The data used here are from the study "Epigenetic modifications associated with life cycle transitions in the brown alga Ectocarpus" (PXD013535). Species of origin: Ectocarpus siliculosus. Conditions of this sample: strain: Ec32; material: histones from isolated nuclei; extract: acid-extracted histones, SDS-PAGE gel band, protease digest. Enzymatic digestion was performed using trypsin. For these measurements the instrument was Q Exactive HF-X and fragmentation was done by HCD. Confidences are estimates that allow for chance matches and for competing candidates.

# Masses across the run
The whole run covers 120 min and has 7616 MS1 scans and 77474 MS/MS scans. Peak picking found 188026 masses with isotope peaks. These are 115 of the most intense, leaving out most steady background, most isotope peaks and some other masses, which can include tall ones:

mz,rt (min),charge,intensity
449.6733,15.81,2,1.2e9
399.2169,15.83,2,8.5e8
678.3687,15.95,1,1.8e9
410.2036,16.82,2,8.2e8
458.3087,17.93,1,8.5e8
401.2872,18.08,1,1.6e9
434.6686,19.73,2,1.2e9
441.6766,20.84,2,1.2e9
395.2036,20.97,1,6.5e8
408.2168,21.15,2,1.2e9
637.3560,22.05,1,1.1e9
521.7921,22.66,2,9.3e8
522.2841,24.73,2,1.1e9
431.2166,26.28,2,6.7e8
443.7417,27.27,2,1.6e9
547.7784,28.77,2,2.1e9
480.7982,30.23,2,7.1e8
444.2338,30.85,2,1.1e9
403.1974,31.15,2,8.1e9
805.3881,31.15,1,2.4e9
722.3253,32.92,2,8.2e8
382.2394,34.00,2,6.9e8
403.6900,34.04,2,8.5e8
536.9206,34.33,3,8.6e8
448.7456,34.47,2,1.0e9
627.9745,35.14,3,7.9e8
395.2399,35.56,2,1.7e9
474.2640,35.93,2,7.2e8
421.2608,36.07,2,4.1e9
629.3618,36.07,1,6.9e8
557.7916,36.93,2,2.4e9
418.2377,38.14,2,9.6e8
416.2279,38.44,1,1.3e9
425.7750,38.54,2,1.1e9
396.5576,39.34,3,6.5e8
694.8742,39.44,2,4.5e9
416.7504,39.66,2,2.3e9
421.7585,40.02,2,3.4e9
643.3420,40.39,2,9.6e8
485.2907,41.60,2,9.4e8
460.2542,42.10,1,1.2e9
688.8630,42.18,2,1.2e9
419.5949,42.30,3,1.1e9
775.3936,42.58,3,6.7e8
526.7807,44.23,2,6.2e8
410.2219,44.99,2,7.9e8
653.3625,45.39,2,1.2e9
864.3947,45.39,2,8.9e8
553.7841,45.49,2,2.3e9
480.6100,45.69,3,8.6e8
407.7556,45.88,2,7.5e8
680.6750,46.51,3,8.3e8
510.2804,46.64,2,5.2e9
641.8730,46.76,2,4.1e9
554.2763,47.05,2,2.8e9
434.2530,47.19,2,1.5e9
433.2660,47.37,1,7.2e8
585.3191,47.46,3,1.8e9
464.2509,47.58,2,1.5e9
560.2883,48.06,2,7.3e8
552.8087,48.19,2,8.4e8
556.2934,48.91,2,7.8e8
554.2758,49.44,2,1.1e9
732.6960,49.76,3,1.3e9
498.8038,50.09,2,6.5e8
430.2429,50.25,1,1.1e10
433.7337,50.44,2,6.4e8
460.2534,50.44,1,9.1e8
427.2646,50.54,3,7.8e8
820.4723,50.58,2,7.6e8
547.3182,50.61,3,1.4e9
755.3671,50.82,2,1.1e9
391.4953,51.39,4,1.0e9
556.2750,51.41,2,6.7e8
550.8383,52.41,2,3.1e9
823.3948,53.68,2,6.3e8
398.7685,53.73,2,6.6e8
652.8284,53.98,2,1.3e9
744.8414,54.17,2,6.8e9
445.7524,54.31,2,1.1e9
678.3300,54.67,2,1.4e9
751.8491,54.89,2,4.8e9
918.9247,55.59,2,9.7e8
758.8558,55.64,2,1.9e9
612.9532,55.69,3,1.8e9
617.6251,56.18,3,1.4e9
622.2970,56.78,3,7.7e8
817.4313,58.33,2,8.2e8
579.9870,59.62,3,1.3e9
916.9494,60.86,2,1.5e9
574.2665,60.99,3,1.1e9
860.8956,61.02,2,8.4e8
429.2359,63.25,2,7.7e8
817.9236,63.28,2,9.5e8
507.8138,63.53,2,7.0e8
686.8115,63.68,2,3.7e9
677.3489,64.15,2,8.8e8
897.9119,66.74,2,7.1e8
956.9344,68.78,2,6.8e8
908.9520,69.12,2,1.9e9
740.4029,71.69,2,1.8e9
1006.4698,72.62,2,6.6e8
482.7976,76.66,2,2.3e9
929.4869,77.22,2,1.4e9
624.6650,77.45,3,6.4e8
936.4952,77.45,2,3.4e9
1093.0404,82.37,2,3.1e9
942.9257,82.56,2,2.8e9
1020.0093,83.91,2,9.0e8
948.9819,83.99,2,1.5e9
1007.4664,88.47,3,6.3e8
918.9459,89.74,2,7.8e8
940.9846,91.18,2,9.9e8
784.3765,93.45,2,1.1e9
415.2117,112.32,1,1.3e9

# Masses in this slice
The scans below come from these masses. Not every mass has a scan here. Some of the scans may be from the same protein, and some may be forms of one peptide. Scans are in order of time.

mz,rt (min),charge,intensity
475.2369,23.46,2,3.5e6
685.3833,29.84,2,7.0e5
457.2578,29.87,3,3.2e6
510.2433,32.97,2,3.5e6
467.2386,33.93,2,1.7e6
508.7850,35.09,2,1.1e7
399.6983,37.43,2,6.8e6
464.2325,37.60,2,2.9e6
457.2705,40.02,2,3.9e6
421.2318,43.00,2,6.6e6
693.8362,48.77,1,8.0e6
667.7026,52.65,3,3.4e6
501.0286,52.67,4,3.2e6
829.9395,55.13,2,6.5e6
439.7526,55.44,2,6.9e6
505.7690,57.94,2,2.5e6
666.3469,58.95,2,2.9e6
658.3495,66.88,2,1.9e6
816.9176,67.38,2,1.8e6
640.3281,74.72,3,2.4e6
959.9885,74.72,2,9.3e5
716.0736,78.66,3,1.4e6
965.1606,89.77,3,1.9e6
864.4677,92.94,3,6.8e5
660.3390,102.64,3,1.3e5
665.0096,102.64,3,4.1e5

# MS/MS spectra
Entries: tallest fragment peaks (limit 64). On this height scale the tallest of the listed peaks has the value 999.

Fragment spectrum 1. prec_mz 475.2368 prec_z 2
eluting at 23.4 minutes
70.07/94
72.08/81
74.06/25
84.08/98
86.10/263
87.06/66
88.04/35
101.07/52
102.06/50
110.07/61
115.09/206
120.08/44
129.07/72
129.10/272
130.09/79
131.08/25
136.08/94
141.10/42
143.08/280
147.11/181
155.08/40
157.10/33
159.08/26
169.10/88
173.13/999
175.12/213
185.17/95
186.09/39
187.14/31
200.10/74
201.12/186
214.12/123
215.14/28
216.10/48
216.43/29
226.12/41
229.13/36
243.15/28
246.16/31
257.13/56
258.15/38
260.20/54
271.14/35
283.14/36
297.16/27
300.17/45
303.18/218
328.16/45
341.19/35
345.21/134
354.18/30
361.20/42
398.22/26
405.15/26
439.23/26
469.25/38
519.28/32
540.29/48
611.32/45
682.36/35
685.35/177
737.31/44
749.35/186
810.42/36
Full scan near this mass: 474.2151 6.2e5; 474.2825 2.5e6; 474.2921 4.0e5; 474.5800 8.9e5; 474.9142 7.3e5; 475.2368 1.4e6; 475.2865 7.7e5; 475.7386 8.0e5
Candidate peptides:
1. SLGAEM[+15.9949]PTK [99%]
Source protein: Haem-binding uptake Tiki superfamily ChaN domain-containing protein (Esi_0088_0046, D7G8B6)
Explained peaks: 70.07 [immonium P]; 74.06 [immonium T]; 84.08 [immonium K-NH3]; 86.10 [immonium L/I]; 102.06 [immonium E]; 129.10 [y(1)-H2O]; 130.09 [y(1)-NH3]; 147.11 [y(1)]; 173.13 [a(2)]; 201.12 [b(2)]; 258.15 [b(3)]; 345.21 [y(3)]; 685.35 [y(7)-CH4SO]; 749.35 [y(7)]

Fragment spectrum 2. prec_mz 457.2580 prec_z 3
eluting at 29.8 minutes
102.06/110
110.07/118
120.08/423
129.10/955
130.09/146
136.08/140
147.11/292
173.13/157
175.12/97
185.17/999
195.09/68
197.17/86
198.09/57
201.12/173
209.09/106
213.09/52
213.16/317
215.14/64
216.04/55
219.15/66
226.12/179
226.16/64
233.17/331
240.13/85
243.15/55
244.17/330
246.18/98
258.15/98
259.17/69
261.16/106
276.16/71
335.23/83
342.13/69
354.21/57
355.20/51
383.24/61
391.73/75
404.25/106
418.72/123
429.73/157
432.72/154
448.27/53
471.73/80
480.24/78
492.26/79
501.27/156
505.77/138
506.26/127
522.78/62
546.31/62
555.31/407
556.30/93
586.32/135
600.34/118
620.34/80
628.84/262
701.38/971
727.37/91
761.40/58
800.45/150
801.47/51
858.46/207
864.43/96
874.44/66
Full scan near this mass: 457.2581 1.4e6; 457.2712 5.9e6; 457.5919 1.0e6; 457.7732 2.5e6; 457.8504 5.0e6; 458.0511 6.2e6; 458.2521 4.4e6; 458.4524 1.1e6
Candidate peptides:
1. LFVVQREDHVK [99%]
Source protein: Haem-binding uptake Tiki superfamily ChaN domain-containing protein (Esi_0088_0046, D7G8B6)
Explained peaks: 102.06 [immonium E]; 110.07 [immonium H]; 120.08 [immonium F]; 129.10 [y(1)-H2O]; 130.09 [y(1)-NH3]; 147.11 [y(1)]; 233.17 [a(2)]; 243.15 [b(2)-H2O]; 246.18 [y(2)]; 261.16 [b(2)]; 383.24 [y(3)]; 505.77 [y(8)++]; 546.31 [y(9)-H2O++]; 555.31 [y(9)++]; 620.34 [y(10)-NH3++]; 628.84 [y(10)++]
Likely also present: IVTVEQPK [z=2] - 213.16 [b(2)]; 244.17 [y(2)]; 501.27 [y(4)]; 600.34 [y(5)]; 701.38 [y(6)]; 800.45 [y(7)]

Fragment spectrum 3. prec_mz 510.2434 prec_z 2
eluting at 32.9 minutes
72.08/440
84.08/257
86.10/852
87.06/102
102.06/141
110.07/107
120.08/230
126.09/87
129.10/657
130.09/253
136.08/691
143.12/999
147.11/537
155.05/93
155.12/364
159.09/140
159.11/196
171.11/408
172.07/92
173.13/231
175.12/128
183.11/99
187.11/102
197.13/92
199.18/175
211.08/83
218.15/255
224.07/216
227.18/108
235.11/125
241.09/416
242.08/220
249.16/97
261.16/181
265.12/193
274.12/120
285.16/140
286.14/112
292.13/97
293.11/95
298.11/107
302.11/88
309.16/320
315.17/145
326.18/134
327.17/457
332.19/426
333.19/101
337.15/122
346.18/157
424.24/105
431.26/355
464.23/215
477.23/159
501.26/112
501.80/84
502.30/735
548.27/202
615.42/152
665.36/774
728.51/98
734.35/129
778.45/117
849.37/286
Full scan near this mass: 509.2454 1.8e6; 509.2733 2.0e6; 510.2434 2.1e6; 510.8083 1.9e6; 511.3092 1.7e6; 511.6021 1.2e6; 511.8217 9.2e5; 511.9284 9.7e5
Candidate peptides:
1. AVDWATDNK [99%]
Source protein: Haem-binding uptake Tiki superfamily ChaN domain-containing protein (Esi_0088_0046, D7G8B6)
Explained peaks: 72.08 [immonium V]; 84.08 [immonium K-NH3]; 87.06 [immonium N]; 129.10 [y(1)-H2O]; 130.09 [y(1)-NH3]; 143.12 [a(2)]; 147.11 [y(1)]; 159.09 [immonium W]; 171.11 [b(2)]; 261.16 [y(2)]; 286.14 [b(3)]; 477.23 [y(4)]; 548.27 [y(5)]; 734.35 [y(6)]; 849.37 [y(7)]

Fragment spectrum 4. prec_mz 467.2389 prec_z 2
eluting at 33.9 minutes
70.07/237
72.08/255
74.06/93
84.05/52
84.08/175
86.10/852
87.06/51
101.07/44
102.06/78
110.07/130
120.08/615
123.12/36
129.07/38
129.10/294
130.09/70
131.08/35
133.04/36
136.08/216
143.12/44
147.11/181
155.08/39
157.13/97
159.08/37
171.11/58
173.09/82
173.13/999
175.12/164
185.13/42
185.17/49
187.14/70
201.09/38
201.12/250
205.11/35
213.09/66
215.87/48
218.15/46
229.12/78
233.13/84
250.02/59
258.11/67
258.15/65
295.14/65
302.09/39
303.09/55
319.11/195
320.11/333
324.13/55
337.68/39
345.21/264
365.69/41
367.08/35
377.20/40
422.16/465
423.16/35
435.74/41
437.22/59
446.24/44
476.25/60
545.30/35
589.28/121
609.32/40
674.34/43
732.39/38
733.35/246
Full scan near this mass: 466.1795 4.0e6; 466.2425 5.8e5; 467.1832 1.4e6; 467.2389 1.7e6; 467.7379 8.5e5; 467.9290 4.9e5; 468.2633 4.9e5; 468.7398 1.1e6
Relative to scan 1, this peptide measures about 16.00 Da lighter. The peaks in common include that scan's b(2), b(3), y(1) and y(3). Shifted by that mass: that scan's y(7) to 733.35.
Candidate peptides:
1. SLGAEMPTK [99%]
Source protein: Haem-binding uptake Tiki superfamily ChaN domain-containing protein (Esi_0088_0046, D7G8B6)
Explained peaks: 70.07 [immonium P]; 74.06 [immonium T]; 84.05 [immonium E-H2O]; 84.08 [immonium K-NH3]; 86.10 [immonium L/I]; 102.06 [immonium E]; 129.10 [y(1)-H2O]; 130.09 [y(1)-NH3]; 147.11 [y(1)]; 173.13 [a(2)]; 201.12 [b(2)]; 258.11 [int GAE]; 258.15 [b(3)]; 345.21 [y(3)]; 476.25 [y(4)]; 733.35 [y(7)]

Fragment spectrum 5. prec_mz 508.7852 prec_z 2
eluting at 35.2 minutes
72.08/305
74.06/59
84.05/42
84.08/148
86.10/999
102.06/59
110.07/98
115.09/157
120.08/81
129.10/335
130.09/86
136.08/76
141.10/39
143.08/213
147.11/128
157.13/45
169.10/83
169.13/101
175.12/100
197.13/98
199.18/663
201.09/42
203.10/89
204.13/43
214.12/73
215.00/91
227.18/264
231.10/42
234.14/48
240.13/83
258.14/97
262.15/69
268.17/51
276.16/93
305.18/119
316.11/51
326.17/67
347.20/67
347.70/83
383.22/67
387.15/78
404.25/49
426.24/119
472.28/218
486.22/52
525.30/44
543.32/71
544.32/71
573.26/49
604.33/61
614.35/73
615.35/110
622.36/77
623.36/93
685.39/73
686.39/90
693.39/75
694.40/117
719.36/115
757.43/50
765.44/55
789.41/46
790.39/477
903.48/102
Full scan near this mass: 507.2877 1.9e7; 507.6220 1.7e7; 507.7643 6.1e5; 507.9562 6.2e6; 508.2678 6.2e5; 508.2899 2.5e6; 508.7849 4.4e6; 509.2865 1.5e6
Candidate peptides:
1. ILADEAVASK [99%]
Source protein: Haem-binding uptake Tiki superfamily ChaN domain-containing protein (Esi_0088_0046, D7G8B6)
Explained peaks: 72.08 [immonium V]; 84.05 [immonium E-H2O]; 84.08 [immonium K-NH3]; 86.10 [immonium L/I]; 102.06 [immonium E]; 129.10 [y(1)-H2O]; 130.09 [y(1)-NH3]; 147.11 [y(1)]; 199.18 [a(2)]; 201.09 [int EA]; 227.18 [b(2)]; 234.14 [y(2)]; 305.18 [y(3)]; 316.11 [int ADE]; 387.15 [int ADEA]; 404.25 [y(4)]; 604.33 [y(6)]; 719.36 [y(7)]; 790.39 [y(8)]; 903.48 [y(9)]
Likely also present: KEPAPVAAAAAAPVEK [z=3] - 258.14 [b(2)]; 276.16 [y(2)]; 426.24 [b(4)]; 472.28 [y(4)]; 543.32 [y(5)]; 614.35 [y(6)]; 622.36 [b(6)]; 685.39 [y(7)]; 693.39 [b(7)]

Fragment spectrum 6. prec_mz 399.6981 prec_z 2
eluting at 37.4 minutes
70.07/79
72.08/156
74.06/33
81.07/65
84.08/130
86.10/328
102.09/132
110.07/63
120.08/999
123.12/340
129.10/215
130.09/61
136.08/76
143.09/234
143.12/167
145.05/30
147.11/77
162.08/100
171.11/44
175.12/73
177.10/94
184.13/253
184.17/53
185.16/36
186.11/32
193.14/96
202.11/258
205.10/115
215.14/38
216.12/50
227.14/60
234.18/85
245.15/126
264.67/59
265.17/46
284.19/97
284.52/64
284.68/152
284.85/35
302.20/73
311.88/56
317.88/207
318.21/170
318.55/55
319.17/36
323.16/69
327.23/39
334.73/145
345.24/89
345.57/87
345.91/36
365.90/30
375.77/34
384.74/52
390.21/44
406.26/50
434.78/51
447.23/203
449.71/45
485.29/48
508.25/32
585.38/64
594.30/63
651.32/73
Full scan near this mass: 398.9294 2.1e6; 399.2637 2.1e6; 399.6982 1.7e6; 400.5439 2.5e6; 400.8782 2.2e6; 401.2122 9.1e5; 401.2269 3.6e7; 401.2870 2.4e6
Candidate peptides:
1. FGFGASGR [99%]
Source protein: Haem-binding uptake Tiki superfamily ChaN domain-containing protein (Esi_0088_0046, D7G8B6)
Explained peaks: 120.08 [immonium F]; 175.12 [y(1)]; 177.10 [a(2)]; 205.10 [b(2)]; 319.17 [y(3)]; 390.21 [y(4)]; 447.23 [y(5)]; 594.30 [y(6)]; 651.32 [y(7)]

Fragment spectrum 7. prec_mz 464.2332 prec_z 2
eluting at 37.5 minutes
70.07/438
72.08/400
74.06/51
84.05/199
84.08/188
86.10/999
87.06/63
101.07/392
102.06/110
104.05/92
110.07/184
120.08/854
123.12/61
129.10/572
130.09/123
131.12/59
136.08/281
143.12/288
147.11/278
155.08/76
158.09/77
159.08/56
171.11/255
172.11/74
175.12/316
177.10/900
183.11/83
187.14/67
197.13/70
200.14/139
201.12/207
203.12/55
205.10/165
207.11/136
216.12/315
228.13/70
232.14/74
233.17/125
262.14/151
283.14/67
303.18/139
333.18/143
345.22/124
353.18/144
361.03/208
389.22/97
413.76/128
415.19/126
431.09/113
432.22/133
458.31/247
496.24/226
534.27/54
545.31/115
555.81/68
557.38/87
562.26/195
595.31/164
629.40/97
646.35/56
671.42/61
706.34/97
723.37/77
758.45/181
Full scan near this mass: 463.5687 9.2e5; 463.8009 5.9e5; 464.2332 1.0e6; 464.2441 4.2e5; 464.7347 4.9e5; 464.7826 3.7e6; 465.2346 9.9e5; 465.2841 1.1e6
Candidate peptides:
1. GFQVYADK [99%]
Source protein: Haem-binding uptake Tiki superfamily ChaN domain-containing protein (Esi_0088_0046, D7G8B6)
Explained peaks: 72.08 [immonium V]; 84.05 [immonium Q-NH3]; 84.08 [immonium K-NH3]; 101.07 [immonium Q]; 120.08 [immonium F]; 129.10 [y(1)-H2O]; 130.09 [y(1)-NH3]; 136.08 [immonium Y]; 147.11 [y(1)]; 177.10 [a(2)]; 205.10 [b(2)]; 262.14 [y(2)]; 353.18 [y(6)-H2O++]; 415.19 [b(4)-NH3]; 432.22 [b(4)]; 496.24 [y(4)]; 595.31 [y(5)]; 706.34 [y(6)-NH3]; 723.37 [y(6)]
Likely also present: VASNVIIGR [z=2] - 171.11 [b(2)]; 175.12 [y(1)]; 232.14 [y(2)]; 345.22 [y(3)]; 458.31 [y(4)]; 557.38 [y(5)]; 671.42 [y(6)]; 758.45 [y(7)]

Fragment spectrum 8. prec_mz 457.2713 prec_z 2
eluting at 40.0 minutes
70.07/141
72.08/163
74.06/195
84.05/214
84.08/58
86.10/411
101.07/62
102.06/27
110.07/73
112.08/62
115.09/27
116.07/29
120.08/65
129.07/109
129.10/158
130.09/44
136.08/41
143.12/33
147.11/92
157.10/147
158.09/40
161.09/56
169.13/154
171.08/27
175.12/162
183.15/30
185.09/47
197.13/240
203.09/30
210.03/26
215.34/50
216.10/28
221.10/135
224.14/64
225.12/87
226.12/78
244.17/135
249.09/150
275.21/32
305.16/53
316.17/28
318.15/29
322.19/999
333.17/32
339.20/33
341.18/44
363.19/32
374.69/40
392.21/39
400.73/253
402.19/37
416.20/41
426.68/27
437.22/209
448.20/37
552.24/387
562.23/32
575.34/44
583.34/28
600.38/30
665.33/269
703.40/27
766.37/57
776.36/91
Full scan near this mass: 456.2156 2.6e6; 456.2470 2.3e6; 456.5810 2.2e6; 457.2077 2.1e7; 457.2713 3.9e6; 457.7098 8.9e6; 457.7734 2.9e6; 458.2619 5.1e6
Candidate peptides:
1. IPQLVSEK [98%]
Source protein: 4-methyl-5(B-hydroxyethyl)-thiazole monophosphate biosynthesis protein, putative (GATase1_DJ-1, D7FQJ0)
Explained peaks: 70.07 [immonium P]; 72.08 [immonium V]; 84.05 [immonium E-H2O]; 84.08 [immonium K-NH3]; 86.10 [immonium L/I]; 101.07 [immonium Q]; 102.06 [immonium E]; 129.10 [y(1)-H2O]; 130.09 [y(1)-NH3]; 147.11 [y(1)]; 183.15 [a(2)]; 339.20 [b(3)]; 363.19 [y(3)]; 392.21 [y(7)-NH3++]; 400.73 [y(7)++]; 575.34 [y(5)]; 703.40 [y(6)]

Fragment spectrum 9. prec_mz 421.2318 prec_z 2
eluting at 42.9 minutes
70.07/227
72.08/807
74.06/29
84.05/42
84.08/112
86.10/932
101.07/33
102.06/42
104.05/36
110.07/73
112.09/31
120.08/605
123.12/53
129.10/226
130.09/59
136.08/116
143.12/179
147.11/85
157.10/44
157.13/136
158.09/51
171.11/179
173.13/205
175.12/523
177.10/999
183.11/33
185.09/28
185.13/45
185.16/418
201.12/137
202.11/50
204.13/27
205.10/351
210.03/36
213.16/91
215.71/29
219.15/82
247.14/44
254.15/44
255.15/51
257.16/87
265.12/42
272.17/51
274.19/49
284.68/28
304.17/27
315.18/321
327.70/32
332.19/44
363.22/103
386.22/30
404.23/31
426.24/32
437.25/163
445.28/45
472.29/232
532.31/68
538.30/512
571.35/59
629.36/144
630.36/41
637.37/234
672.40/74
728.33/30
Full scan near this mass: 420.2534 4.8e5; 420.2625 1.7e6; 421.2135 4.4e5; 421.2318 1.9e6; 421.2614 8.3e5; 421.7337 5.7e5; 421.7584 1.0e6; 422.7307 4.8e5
Candidate peptides:
1. GFVTYVR [99%]
Source protein: Haem-binding uptake Tiki superfamily ChaN domain-containing protein (Esi_0088_0046, D7G8B6)
Explained peaks: 72.08 [immonium V]; 74.06 [immonium T]; 112.09 [immonium R-NH3]; 120.08 [immonium F]; 136.08 [immonium Y]; 158.09 [y(1)-NH3]; 173.13 [int VT-CO]; 175.12 [y(1)]; 177.10 [a(2)]; 183.11 [int VT-H2O]; 201.12 [int VT]; 205.10 [b(2)]; 219.15 [int FV-CO]; 247.14 [int FV]; 257.16 [y(2)-NH3]; 265.12 [int TY]; 274.19 [y(2)]; 304.17 [b(3)]; 437.25 [y(3)]; 538.30 [y(4)]; 637.37 [y(5)]

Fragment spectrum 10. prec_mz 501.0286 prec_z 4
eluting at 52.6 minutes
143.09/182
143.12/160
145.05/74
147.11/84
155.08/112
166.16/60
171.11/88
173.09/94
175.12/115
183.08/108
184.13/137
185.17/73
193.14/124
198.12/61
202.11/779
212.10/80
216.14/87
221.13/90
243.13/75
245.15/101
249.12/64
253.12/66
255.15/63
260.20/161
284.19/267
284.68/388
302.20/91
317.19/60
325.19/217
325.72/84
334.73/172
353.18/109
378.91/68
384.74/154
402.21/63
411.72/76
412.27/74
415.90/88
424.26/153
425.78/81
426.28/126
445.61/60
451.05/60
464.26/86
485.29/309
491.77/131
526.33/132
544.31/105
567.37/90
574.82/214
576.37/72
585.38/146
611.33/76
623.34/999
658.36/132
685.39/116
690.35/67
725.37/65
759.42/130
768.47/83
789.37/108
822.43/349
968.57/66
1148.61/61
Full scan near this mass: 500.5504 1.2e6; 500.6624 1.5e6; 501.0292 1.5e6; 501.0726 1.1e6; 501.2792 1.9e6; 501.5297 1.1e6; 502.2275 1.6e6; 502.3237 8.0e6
Candidate peptides:
1. EAGLLGSKPPTKPNFFAAR [99%]
Source protein: Haem-binding uptake Tiki superfamily ChaN domain-containing protein (Esi_0088_0046, D7G8B6)
Explained peaks: 173.09 [a(2)]; 175.12 [y(1)]; 183.08 [b(2)-H2O]; 317.19 [y(3)]; 353.18 [b(4)-H2O]; 411.72 [y(7)++]; 415.90 [y(11)+++]; 424.26 [int KPPT]; 464.26 [y(4)]; 544.31 [y(15)+++]; 574.82 [y(10)++]; 611.33 [y(5)]; 623.34 [y(11)++]; 725.37 [y(6)]; 759.42 [y(14)++]; 822.43 [y(7)]; 1148.61 [y(10)]

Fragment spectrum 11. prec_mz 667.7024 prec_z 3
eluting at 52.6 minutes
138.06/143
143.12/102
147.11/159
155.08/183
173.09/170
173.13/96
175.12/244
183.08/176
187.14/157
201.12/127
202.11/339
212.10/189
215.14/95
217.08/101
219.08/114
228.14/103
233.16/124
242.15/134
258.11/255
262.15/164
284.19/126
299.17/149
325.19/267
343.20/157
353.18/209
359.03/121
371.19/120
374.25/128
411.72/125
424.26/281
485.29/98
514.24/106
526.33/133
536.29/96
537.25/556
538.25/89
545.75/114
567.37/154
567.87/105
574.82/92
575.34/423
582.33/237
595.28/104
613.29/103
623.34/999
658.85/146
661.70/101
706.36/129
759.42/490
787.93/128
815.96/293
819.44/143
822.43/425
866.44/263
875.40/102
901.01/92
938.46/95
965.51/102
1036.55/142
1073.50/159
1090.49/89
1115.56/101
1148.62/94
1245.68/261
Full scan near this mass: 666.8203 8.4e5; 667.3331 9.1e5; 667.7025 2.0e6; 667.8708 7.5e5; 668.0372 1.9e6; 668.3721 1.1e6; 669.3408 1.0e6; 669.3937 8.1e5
Same neutral mass as scan 10, in a different charge state and at about the same time. Recurring here: that scan's y(1), y(7), y(7)++, y(10), y(10)++, y(11)++ and y(14)++.
Candidate peptides:
1. EAGLLGSKPPTKPNFFAAR [90%]
Source protein: Haem-binding uptake Tiki superfamily ChaN domain-containing protein (Esi_0088_0046, D7G8B6)
Explained peaks: 173.09 [a(2)]; 175.12 [y(1)]; 183.08 [b(2)-H2O]; 242.15 [int AGL]; 258.11 [b(3)]; 343.20 [a(4)]; 353.18 [b(4)-H2O]; 371.19 [b(4)]; 411.72 [y(7)++]; 424.26 [int KPPT]; 574.82 [y(10)++]; 623.34 [y(11)++]; 661.70 [precursor-H2O+++]; 759.42 [y(14)++]; 815.96 [y(15)++]; 822.43 [y(7)]; 901.01 [y(17)++]; 1148.62 [y(10)]; 1245.68 [y(11)]

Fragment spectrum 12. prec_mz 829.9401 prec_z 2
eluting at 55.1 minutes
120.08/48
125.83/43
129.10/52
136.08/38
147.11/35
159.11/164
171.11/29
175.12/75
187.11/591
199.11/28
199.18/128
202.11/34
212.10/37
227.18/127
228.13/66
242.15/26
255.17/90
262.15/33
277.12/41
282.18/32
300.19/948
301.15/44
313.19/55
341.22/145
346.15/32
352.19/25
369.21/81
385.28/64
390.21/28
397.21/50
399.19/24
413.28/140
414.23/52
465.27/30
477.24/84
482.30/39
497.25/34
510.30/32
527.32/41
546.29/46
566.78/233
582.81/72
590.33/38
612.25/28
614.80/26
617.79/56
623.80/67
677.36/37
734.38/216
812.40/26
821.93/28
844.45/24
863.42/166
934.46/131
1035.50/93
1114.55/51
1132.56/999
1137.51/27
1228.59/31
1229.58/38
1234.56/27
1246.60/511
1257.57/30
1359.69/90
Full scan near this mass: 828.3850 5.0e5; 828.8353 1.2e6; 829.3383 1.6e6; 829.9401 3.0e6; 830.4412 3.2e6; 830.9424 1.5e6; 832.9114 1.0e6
Candidate peptides:
1. SVLINPTAEGSLSQSR [99%]
Source protein: Haem-binding uptake Tiki superfamily ChaN domain-containing protein (Esi_0088_0046, D7G8B6)
Explained peaks: 159.11 [a(2)]; 171.11 [int PT-CO]; 175.12 [y(1)]; 187.11 [b(2)]; 199.11 [int PT]; 199.18 [int LI-CO]; 212.10 [int NP]; 227.18 [int LI]; 228.13 [int IN]; 262.15 [y(2)]; 282.18 [b(3)-H2O]; 300.19 [b(3)]; 341.22 [int LIN]; 385.28 [a(4)]; 390.21 [y(3)]; 399.19 [int PTAE]; 413.28 [b(4)]; 477.24 [y(4)]; 510.30 [b(5)-NH3]; 527.32 [b(5)]; 566.78 [y(11)++]; 590.33 [y(5)]; 614.80 [y(12)-H2O++]; 623.80 [y(12)++]; 677.36 [y(6)]; 734.38 [y(7)]; 863.42 [y(8)]; 934.46 [y(9)]; 1035.50 [y(10)]; 1114.55 [y(11)-H2O]; 1132.56 [y(11)]; 1228.59 [y(12)-H2O]; 1229.58 [y(12)-NH3]; 1246.60 [y(12)]; 1359.69 [y(13)]

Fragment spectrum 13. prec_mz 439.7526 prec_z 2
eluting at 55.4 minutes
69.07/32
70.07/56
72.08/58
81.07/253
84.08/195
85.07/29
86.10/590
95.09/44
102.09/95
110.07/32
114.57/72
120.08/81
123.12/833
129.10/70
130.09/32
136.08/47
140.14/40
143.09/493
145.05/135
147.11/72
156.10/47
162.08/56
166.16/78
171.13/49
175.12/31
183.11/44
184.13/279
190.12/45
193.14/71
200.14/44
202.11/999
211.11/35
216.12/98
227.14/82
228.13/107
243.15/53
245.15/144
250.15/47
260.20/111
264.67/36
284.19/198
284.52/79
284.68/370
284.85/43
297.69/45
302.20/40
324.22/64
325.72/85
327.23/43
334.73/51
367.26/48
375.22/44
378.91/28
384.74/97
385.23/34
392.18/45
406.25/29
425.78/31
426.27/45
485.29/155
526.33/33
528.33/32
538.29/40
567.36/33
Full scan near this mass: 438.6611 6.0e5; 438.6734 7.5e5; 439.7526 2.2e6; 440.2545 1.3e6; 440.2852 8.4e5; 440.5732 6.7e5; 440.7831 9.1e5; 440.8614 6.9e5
Candidate peptides:
1. INLYDLK [75%]
Source protein: Haem-binding uptake Tiki superfamily ChaN domain-containing protein (Esi_0088_0046, D7G8B6), if the peptide is right
Explained peaks: 84.08 [immonium K-NH3]; 86.10 [immonium L/I]; 129.10 [y(1)-H2O]; 130.09 [y(1)-NH3]; 136.08 [immonium Y]; 147.11 [y(1)]; 200.14 [a(2)]; 211.11 [b(2)-NH3]; 228.13 [b(2)]; 260.20 [y(2)]; 375.22 [y(3)]; 538.29 [y(4)]

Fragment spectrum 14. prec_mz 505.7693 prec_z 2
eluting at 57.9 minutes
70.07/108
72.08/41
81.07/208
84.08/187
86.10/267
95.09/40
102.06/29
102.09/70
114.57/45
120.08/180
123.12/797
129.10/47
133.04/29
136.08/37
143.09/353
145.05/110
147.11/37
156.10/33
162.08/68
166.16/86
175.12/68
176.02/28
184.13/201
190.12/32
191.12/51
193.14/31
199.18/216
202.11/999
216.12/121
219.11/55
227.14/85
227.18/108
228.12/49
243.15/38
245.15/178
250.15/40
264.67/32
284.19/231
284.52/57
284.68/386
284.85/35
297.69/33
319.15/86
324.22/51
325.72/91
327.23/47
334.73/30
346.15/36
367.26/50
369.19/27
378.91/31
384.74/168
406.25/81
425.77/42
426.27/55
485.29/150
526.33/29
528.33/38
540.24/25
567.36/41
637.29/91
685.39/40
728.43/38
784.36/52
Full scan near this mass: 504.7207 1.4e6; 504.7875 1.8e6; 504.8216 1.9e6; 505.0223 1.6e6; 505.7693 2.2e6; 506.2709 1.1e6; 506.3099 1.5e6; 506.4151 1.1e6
Candidate peptides:
1. LIFPSYDR [50%]
Source protein: Haem-binding uptake Tiki superfamily ChaN domain-containing protein (Esi_0088_0046, D7G8B6), if the peptide is right
Explained peaks: 70.07 [immonium P]; 86.10 [immonium L/I]; 120.08 [immonium F]; 136.08 [immonium Y]; 175.12 [y(1)]; 199.18 [a(2)]; 227.18 [b(2)]; 319.15 [y(5)++]; 540.24 [y(4)]; 637.29 [y(5)]; 784.36 [y(6)]

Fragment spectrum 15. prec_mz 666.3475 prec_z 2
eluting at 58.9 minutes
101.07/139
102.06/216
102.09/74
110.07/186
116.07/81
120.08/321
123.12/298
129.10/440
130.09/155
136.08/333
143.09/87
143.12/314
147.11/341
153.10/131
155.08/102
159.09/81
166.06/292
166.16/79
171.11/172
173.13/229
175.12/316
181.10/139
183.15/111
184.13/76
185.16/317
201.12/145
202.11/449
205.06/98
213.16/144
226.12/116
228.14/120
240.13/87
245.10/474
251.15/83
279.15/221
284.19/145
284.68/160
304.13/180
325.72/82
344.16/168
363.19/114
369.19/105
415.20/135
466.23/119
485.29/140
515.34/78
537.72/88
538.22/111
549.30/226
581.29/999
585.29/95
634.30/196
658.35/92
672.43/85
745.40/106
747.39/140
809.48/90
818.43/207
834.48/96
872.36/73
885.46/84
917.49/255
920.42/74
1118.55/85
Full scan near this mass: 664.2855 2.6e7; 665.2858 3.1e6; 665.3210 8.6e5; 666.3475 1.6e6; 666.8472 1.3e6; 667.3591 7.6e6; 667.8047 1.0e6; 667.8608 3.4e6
Candidate peptides:
1. GLPM[+15.9949]VALGVDSEK [99%]
Source protein: Haem-binding uptake Tiki superfamily ChaN domain-containing protein (Esi_0088_0046, D7G8B6)
Explained peaks: 102.06 [immonium E]; 129.10 [y(1)-H2O]; 130.09 [y(1)-NH3]; 143.12 [a(2)]; 147.11 [y(1)]; 153.10 [b(2)-H2O]; 171.11 [b(2)]; 344.16 [int PM[+15.9949]V]; 363.19 [y(3)]; 415.20 [b(4)]; 549.30 [y(11)-CH4SO++]; 581.29 [y(11)++]; 634.30 [y(6)]; 747.39 [y(7)]; 818.43 [y(8)]; 917.49 [y(9)]

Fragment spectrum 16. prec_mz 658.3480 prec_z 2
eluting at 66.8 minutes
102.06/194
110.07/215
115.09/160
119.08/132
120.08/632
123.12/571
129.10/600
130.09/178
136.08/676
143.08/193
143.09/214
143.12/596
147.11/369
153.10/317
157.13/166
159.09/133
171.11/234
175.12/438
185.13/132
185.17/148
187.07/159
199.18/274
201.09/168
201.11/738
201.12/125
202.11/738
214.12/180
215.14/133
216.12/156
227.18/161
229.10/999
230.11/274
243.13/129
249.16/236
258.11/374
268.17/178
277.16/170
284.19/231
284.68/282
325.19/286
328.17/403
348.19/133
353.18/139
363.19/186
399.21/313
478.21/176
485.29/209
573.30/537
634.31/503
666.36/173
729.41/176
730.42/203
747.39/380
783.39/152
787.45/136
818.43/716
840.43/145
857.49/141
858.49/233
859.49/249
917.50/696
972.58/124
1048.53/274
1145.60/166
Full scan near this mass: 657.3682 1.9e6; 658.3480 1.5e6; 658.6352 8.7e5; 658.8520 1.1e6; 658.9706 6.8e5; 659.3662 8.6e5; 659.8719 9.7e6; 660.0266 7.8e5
Relative to scan 15, this peptide measures about 16.00 Da lighter. Shared peaks include that scan's b(2), y(1), y(3), y(6), y(7), y(8) and y(9). Moved by the same mass, divided by the ion's charge: that scan's b(4) to 399.21, y(11)++ to 573.30.
Candidate peptides:
1. GLPMVALGVDSEK [99%]
Source protein: Haem-binding uptake Tiki superfamily ChaN domain-containing protein (Esi_0088_0046, D7G8B6)
Explained peaks: 102.06 [immonium E]; 129.10 [y(1)-H2O]; 130.09 [y(1)-NH3]; 143.12 [a(2)]; 147.11 [y(1)]; 153.10 [b(2)-H2O]; 171.11 [b(2)]; 268.17 [b(3)]; 328.17 [int PMV]; 363.19 [y(3)]; 399.21 [b(4)]; 478.21 [y(4)]; 573.30 [y(11)++]; 634.31 [y(6)]; 747.39 [y(7)]; 818.43 [y(8)]; 917.50 [y(9)]; 1048.53 [y(10)]; 1145.60 [y(11)]

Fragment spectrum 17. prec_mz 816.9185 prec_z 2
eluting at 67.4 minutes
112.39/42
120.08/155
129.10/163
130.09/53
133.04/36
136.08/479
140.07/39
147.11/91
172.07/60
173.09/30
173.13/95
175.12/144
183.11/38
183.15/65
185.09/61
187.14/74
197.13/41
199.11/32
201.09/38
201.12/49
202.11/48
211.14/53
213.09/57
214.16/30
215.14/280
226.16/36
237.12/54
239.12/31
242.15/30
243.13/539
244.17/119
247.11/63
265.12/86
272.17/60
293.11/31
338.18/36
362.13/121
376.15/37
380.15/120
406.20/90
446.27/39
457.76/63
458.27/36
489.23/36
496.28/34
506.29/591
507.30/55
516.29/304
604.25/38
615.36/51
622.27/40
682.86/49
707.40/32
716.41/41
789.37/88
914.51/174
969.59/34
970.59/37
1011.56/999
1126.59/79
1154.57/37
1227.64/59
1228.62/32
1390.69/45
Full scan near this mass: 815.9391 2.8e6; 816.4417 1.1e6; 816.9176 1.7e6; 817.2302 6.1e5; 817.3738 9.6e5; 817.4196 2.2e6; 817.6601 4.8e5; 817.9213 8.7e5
Candidate peptides:
1. IEYTDPPTTVPFPR [99%]
Source protein: Haem-binding uptake Tiki superfamily ChaN domain-containing protein (Esi_0088_0046, D7G8B6)
Explained peaks: 120.08 [immonium F]; 136.08 [immonium Y]; 173.13 [int TV-CO]; 175.12 [y(1)]; 183.11 [int TV-H2O]; 185.09 [int DP-CO]; 197.13 [int VP]; 199.11 [int PT]; 201.12 [int TV]; 213.09 [int DP]; 215.14 [a(2)]; 237.12 [int YT-CO]; 243.13 [b(2)]; 247.11 [int YT-H2O]; 265.12 [int YT]; 272.17 [y(2)]; 293.11 [int EY]; 362.13 [int YTD-H2O]; 380.15 [int YTD]; 406.20 [b(3)]; 457.76 [y(8)++]; 489.23 [b(4)-H2O]; 496.28 [int PPTTV]; 506.29 [y(9)++]; 516.29 [y(4)]; 615.36 [y(5)]; 622.27 [b(5)]; 716.41 [y(6)]; 914.51 [y(8)]; 1011.56 [y(9)]; 1126.59 [y(10)]; 1227.64 [y(11)]

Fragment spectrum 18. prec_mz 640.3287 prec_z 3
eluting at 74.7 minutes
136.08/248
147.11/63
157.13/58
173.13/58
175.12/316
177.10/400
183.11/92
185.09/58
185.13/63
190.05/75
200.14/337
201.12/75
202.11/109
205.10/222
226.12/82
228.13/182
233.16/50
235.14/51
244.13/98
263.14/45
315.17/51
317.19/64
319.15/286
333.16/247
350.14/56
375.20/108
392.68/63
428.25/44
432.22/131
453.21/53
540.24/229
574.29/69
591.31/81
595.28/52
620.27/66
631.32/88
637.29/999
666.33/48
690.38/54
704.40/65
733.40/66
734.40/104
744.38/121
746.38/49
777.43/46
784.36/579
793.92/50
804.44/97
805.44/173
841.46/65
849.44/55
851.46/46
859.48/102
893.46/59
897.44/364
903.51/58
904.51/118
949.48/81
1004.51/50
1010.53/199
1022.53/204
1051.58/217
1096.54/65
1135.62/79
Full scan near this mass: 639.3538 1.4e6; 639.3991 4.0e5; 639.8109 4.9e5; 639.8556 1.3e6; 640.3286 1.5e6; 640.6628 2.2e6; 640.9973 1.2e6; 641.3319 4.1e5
Candidate peptides:
1. GFQVYADKLIFPSYDR [99%]
Source protein: Haem-binding uptake Tiki superfamily ChaN domain-containing protein (Esi_0088_0046, D7G8B6)
Explained peaks: 136.08 [immonium Y]; 175.12 [y(1)]; 177.10 [a(2)]; 185.09 [int PS]; 200.14 [int QV-CO]; 205.10 [b(2)]; 228.13 [int QV]; 235.14 [int VY-CO]; 244.13 [int DK]; 263.14 [int VY]; 315.17 [int ADK]; 319.15 [y(5)++]; 333.16 [b(3)]; 350.14 [int YAD]; 375.20 [int FQV]; 392.68 [y(6)++]; 432.22 [b(4)]; 453.21 [y(3)]; 540.24 [y(4)]; 595.28 [b(5)]; 620.27 [y(5)-NH3]; 637.29 [y(5)]; 666.33 [b(6)]; 744.38 [y(12)++]; 784.36 [y(6)]; 793.92 [y(13)++]; 849.44 [y(14)-NH3++]; 897.44 [y(7)]; 1004.51 [b(9)-H2O]; 1010.53 [y(8)]; 1022.53 [b(9)]; 1135.62 [b(10)]

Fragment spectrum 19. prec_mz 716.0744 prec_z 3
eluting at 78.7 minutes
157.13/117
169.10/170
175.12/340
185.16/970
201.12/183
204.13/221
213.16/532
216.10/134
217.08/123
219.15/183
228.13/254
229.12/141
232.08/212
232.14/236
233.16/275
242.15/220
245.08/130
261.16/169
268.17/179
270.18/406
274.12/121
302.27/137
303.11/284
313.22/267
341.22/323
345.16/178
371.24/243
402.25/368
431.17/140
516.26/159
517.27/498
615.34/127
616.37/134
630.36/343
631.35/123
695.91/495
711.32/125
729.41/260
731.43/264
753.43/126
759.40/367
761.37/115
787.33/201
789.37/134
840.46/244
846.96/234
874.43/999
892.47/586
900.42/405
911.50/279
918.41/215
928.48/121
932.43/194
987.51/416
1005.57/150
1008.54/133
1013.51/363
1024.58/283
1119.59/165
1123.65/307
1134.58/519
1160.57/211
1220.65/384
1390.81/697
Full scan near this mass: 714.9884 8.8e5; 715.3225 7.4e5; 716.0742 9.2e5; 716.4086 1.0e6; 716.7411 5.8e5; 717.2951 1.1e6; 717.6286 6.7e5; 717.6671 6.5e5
Candidate peptides:
1. IVGAIC[+57.0215]AAPAVVLASHGLLEGK [99%]
Source protein: 4-methyl-5(B-hydroxyethyl)-thiazole monophosphate biosynthesis protein, putative (GATase1_DJ-1, D7FQJ0)
Explained peaks: 185.16 [a(2)]; 204.13 [y(2)]; 213.16 [b(2)]; 228.13 [int VGA]; 242.15 [int GAI]; 268.17 [int PAV]; 270.18 [b(3)]; 303.11 [int C[+57.0215]AA]; 313.22 [a(4)]; 341.22 [b(4)]; 345.16 [int AIC[+57.0215]]; 695.91 [y(14)++]; 731.43 [y(15)++]; 753.43 [y(7)]; 840.46 [y(8)]; 846.96 [y(17)++]; 911.50 [y(9)]; 1024.58 [y(10)]; 1123.65 [y(11)]; 1390.81 [y(14)]
Likely also present: AKENSPC[+57.0215]IIFIDEIDAVGR [z=3] - 175.12 [y(1)]; 232.14 [y(2)]; 402.25 [y(4)]; 517.27 [y(5)]; 630.36 [y(6)]; 759.40 [y(7)]; 874.43 [y(8)]; 900.42 [b(8)]; 987.51 [y(9)]; 1013.51 [b(9)]; 1134.58 [y(10)]; 1160.57 [b(10)]

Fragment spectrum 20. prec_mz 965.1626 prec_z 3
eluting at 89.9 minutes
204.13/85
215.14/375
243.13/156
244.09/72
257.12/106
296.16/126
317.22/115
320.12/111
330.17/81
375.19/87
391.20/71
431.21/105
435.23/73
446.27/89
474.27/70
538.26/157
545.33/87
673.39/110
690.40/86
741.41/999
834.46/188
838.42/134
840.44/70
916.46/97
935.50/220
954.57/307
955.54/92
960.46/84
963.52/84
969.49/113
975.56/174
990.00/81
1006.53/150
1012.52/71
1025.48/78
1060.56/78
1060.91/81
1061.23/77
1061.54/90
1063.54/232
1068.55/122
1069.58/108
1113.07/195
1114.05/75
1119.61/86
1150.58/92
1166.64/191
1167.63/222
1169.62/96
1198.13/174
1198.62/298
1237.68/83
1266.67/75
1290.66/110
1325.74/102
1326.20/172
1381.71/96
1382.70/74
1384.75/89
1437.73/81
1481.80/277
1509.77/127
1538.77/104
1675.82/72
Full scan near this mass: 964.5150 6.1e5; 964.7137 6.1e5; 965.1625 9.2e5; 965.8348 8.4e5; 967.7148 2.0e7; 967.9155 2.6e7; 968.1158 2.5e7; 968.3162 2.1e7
Candidate peptides:
1. EIAGQGLVFFGVHGEDAPDPALAADVIGK [99%]
Source protein: Haem-binding uptake Tiki superfamily ChaN domain-containing protein (Esi_0088_0046, D7G8B6)
Explained peaks: 204.13 [y(2)]; 215.14 [a(2)]; 243.13 [b(2)]; 257.12 [int AGQ]; 296.16 [b(3)-H2O]; 317.22 [y(3)]; 538.26 [b(6)-H2O]; 673.39 [y(7)]; 838.42 [y(17)++]; 916.46 [y(19)++]; 954.57 [y(10)]; 990.00 [y(20)++]; 1063.54 [y(21)++]; 1069.58 [y(11)]; 1113.07 [y(22)++]; 1166.64 [y(12)]; 1169.62 [y(23)++]; 1198.13 [y(24)++]; 1237.68 [y(13)]; 1290.66 [y(26)++]; 1326.20 [y(27)++]; 1382.70 [y(28)++]; 1538.77 [y(16)]; 1675.82 [y(17)]

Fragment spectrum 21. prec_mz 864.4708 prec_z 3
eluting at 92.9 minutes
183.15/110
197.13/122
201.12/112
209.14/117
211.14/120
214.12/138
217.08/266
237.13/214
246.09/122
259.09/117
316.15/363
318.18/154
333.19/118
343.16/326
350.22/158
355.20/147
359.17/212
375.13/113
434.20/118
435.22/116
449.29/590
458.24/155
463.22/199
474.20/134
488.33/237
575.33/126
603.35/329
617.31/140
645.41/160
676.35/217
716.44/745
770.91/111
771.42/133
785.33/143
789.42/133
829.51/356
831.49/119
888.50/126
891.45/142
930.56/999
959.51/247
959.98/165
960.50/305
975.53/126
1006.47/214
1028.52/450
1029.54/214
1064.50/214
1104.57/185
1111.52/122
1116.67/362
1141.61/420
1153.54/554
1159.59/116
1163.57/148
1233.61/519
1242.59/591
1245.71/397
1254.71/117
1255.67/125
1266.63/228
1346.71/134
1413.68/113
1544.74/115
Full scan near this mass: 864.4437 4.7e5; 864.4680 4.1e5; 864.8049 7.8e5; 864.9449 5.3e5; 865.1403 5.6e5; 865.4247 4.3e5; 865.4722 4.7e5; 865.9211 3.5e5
Candidate peptides:
1. HVLVPVADGSEEIESVTIIDTLVR [99%]
Source protein: 4-methyl-5(B-hydroxyethyl)-thiazole monophosphate biosynthesis protein, putative (GATase1_DJ-1, D7FQJ0)
Explained peaks: 197.13 [int VP]; 201.12 [int VT]; 209.14 [a(2)]; 217.08 [int SE]; 237.13 [b(2)]; 259.09 [int EE]; 316.15 [int ESV]; 343.16 [int VADG]; 350.22 [b(3)]; 449.29 [b(4)]; 488.33 [y(4)]; 603.35 [y(5)]; 617.31 [b(12)++]; 645.41 [b(6)]; 716.44 [b(7)]; 829.51 [y(7)]; 831.49 [b(8)]; 888.50 [b(9)]; 930.56 [y(8)]; 975.53 [b(10)]; 1104.57 [b(11)]; 1116.67 [y(10)]; 1233.61 [b(12)]; 1245.71 [y(11)]; 1346.71 [b(13)]; 1544.74 [b(15)-H2O]

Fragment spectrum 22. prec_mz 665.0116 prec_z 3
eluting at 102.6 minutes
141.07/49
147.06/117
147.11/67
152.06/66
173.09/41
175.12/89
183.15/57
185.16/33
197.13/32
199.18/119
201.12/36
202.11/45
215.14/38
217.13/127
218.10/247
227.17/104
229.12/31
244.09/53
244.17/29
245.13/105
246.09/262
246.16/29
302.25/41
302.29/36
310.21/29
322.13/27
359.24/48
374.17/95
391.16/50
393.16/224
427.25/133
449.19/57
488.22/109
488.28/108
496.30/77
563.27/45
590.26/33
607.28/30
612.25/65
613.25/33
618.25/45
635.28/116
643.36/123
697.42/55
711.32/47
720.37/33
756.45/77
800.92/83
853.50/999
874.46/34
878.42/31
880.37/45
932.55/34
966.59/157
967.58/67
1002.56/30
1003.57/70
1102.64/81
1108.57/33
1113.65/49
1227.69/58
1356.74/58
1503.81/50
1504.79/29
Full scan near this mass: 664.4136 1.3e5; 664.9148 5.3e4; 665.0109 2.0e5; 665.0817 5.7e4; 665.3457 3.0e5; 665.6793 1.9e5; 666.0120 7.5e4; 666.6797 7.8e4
Candidate peptides:
1. C[+71.0371]AFPFENFLPLFHLAR [75%]
Source protein: Haem-binding uptake Tiki superfamily ChaN domain-containing protein (Esi_0088_0046, D7G8B6), if the peptide is right
Explained peaks: 147.06 [a(1)]; 175.12 [y(1)]; 217.13 [int FP-CO]; 218.10 [a(2)]; 244.09 [int EN]; 245.13 [int FP]; 246.09 [b(2)]; 246.16 [y(2)]; 359.24 [y(3)]; 374.17 [int PFE]; 391.16 [int FEN]; 393.16 [b(3)]; 427.25 [y(7)++]; 496.30 [y(4)]; 635.28 [int PFENF]; 643.36 [y(5)]; 756.45 [y(6)]; 800.92 [y(13)++]; 853.50 [y(7)]; 874.46 [y(14)++]; 880.37 [b(7)]; 966.59 [y(8)]; 1113.65 [y(9)]; 1227.69 [y(10)]; 1356.74 [y(11)]; 1503.81 [y(12)]

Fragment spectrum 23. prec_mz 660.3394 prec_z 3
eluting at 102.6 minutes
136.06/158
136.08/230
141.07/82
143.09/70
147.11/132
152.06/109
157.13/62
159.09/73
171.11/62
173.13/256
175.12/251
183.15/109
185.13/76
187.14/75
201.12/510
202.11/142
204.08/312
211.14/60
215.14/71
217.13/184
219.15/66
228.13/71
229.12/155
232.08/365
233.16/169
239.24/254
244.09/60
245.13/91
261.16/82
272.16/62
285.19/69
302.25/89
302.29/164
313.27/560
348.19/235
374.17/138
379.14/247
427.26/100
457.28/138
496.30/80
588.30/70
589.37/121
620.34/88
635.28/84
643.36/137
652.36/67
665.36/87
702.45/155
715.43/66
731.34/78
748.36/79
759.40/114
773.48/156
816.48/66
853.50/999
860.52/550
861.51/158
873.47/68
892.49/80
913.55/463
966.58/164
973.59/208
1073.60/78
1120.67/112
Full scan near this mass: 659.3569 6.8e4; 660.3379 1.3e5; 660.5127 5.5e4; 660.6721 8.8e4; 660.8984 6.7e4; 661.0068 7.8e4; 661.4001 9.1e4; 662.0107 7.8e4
Candidate peptides:
1. C[+57.0215]AFPFENFLPLFHLAR [90%]
Source protein: Haem-binding uptake Tiki superfamily ChaN domain-containing protein (Esi_0088_0046, D7G8B6)
Explained peaks: 175.12 [y(1)]; 204.08 [a(2)]; 232.08 [b(2)]; 374.17 [int PFE]; 379.14 [b(3)]; 427.26 [y(7)++]; 496.30 [y(4)]; 635.28 [int PFENF]; 748.36 [int PFENFL]; 853.50 [y(7)]; 966.58 [y(8)]

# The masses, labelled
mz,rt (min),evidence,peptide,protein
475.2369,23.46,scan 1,SLGAEM[+15.9949]PTK,Haem-binding uptake Tiki superfamily ChaN domain-containing protein (D7G8B6)
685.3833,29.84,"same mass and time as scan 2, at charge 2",LFVVQREDHVK,Haem-binding uptake Tiki superfamily ChaN domain-containing protein (D7G8B6)
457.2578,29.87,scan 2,LFVVQREDHVK,Haem-binding uptake Tiki superfamily ChaN domain-containing protein (D7G8B6)
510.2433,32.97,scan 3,AVDWATDNK,Haem-binding uptake Tiki superfamily ChaN domain-containing protein (D7G8B6)
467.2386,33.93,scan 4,SLGAEMPTK,Haem-binding uptake Tiki superfamily ChaN domain-containing protein (D7G8B6)
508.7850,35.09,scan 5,ILADEAVASK,Haem-binding uptake Tiki superfamily ChaN domain-containing protein (D7G8B6)
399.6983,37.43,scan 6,FGFGASGR,Haem-binding uptake Tiki superfamily ChaN domain-containing protein (D7G8B6)
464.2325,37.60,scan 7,GFQVYADK,Haem-binding uptake Tiki superfamily ChaN domain-containing protein (D7G8B6)
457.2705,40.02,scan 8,IPQLVSEK,"4-methyl-5(B-hydroxyethyl)-thiazole monophosphate biosynthesis protein, putative (D7FQJ0)"
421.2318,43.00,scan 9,GFVTYVR,Haem-binding uptake Tiki superfamily ChaN domain-containing protein (D7G8B6)
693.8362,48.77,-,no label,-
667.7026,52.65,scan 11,EAGLLGSKPPTKPNFFAAR,Haem-binding uptake Tiki superfamily ChaN domain-containing protein (D7G8B6)
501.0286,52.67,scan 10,EAGLLGSKPPTKPNFFAAR,Haem-binding uptake Tiki superfamily ChaN domain-containing protein (D7G8B6)
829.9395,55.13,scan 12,SVLINPTAEGSLSQSR,Haem-binding uptake Tiki superfamily ChaN domain-containing protein (D7G8B6)
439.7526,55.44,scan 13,INLYDLK (uncertain),"Haem-binding uptake Tiki superfamily ChaN domain-containing protein (D7G8B6), if the peptide is right"
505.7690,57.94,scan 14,LIFPSYDR (only a guess),"Haem-binding uptake Tiki superfamily ChaN domain-containing protein (D7G8B6), if the peptide is right"
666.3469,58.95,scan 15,GLPM[+15.9949]VALGVDSEK,Haem-binding uptake Tiki superfamily ChaN domain-containing protein (D7G8B6)
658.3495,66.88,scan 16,GLPMVALGVDSEK,Haem-binding uptake Tiki superfamily ChaN domain-containing protein (D7G8B6)
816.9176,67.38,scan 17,IEYTDPPTTVPFPR,Haem-binding uptake Tiki superfamily ChaN domain-containing protein (D7G8B6)
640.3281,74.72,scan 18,GFQVYADKLIFPSYDR,Haem-binding uptake Tiki superfamily ChaN domain-containing protein (D7G8B6)
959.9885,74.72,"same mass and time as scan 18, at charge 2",GFQVYADKLIFPSYDR,Haem-binding uptake Tiki superfamily ChaN domain-containing protein (D7G8B6)
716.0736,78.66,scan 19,IVGAIC[+57.0215]AAPAVVLASHGLLEGK,"4-methyl-5(B-hydroxyethyl)-thiazole monophosphate biosynthesis protein, putative (D7FQJ0)"
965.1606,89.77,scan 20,EIAGQGLVFFGVHGEDAPDPALAADVIGK,Haem-binding uptake Tiki superfamily ChaN domain-containing protein (D7G8B6)
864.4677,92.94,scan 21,HVLVPVADGSEEIESVTIIDTLVR,"4-methyl-5(B-hydroxyethyl)-thiazole monophosphate biosynthesis protein, putative (D7FQJ0)"
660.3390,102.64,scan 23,C[+57.0215]AFPFENFLPLFHLAR,Haem-binding uptake Tiki superfamily ChaN domain-containing protein (D7G8B6)
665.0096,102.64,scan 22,C[+71.0371]AFPFENFLPLFHLAR (uncertain),"Haem-binding uptake Tiki superfamily ChaN domain-containing protein (D7G8B6), if the peptide is right"

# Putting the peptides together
- Scans 1, 2, 3, 4, 5, 6, 7, 9, 10, 11, 12, 15, 16, 17, 18, 20 and 23: 14 peptides of Haem-binding uptake Tiki superfamily ChaN domain-containing protein (Esi_0088_0046, D7G8B6). These scans cover residues 223-236, 245-273, 332-347, 350-362, 388-394, 397-412, 415-452, 456-474 and 481-505 of its 564 residues. Scans 13, 14 and 22 may belong here too.
- Scans 8, 19 and 21: 3 peptides of 4-methyl-5(B-hydroxyethyl)-thiazole monophosphate biosynthesis protein, putative (GATase1_DJ-1, D7FQJ0). These scans cover residues 58-81, 153-174 and 188-195 of its 238 residues.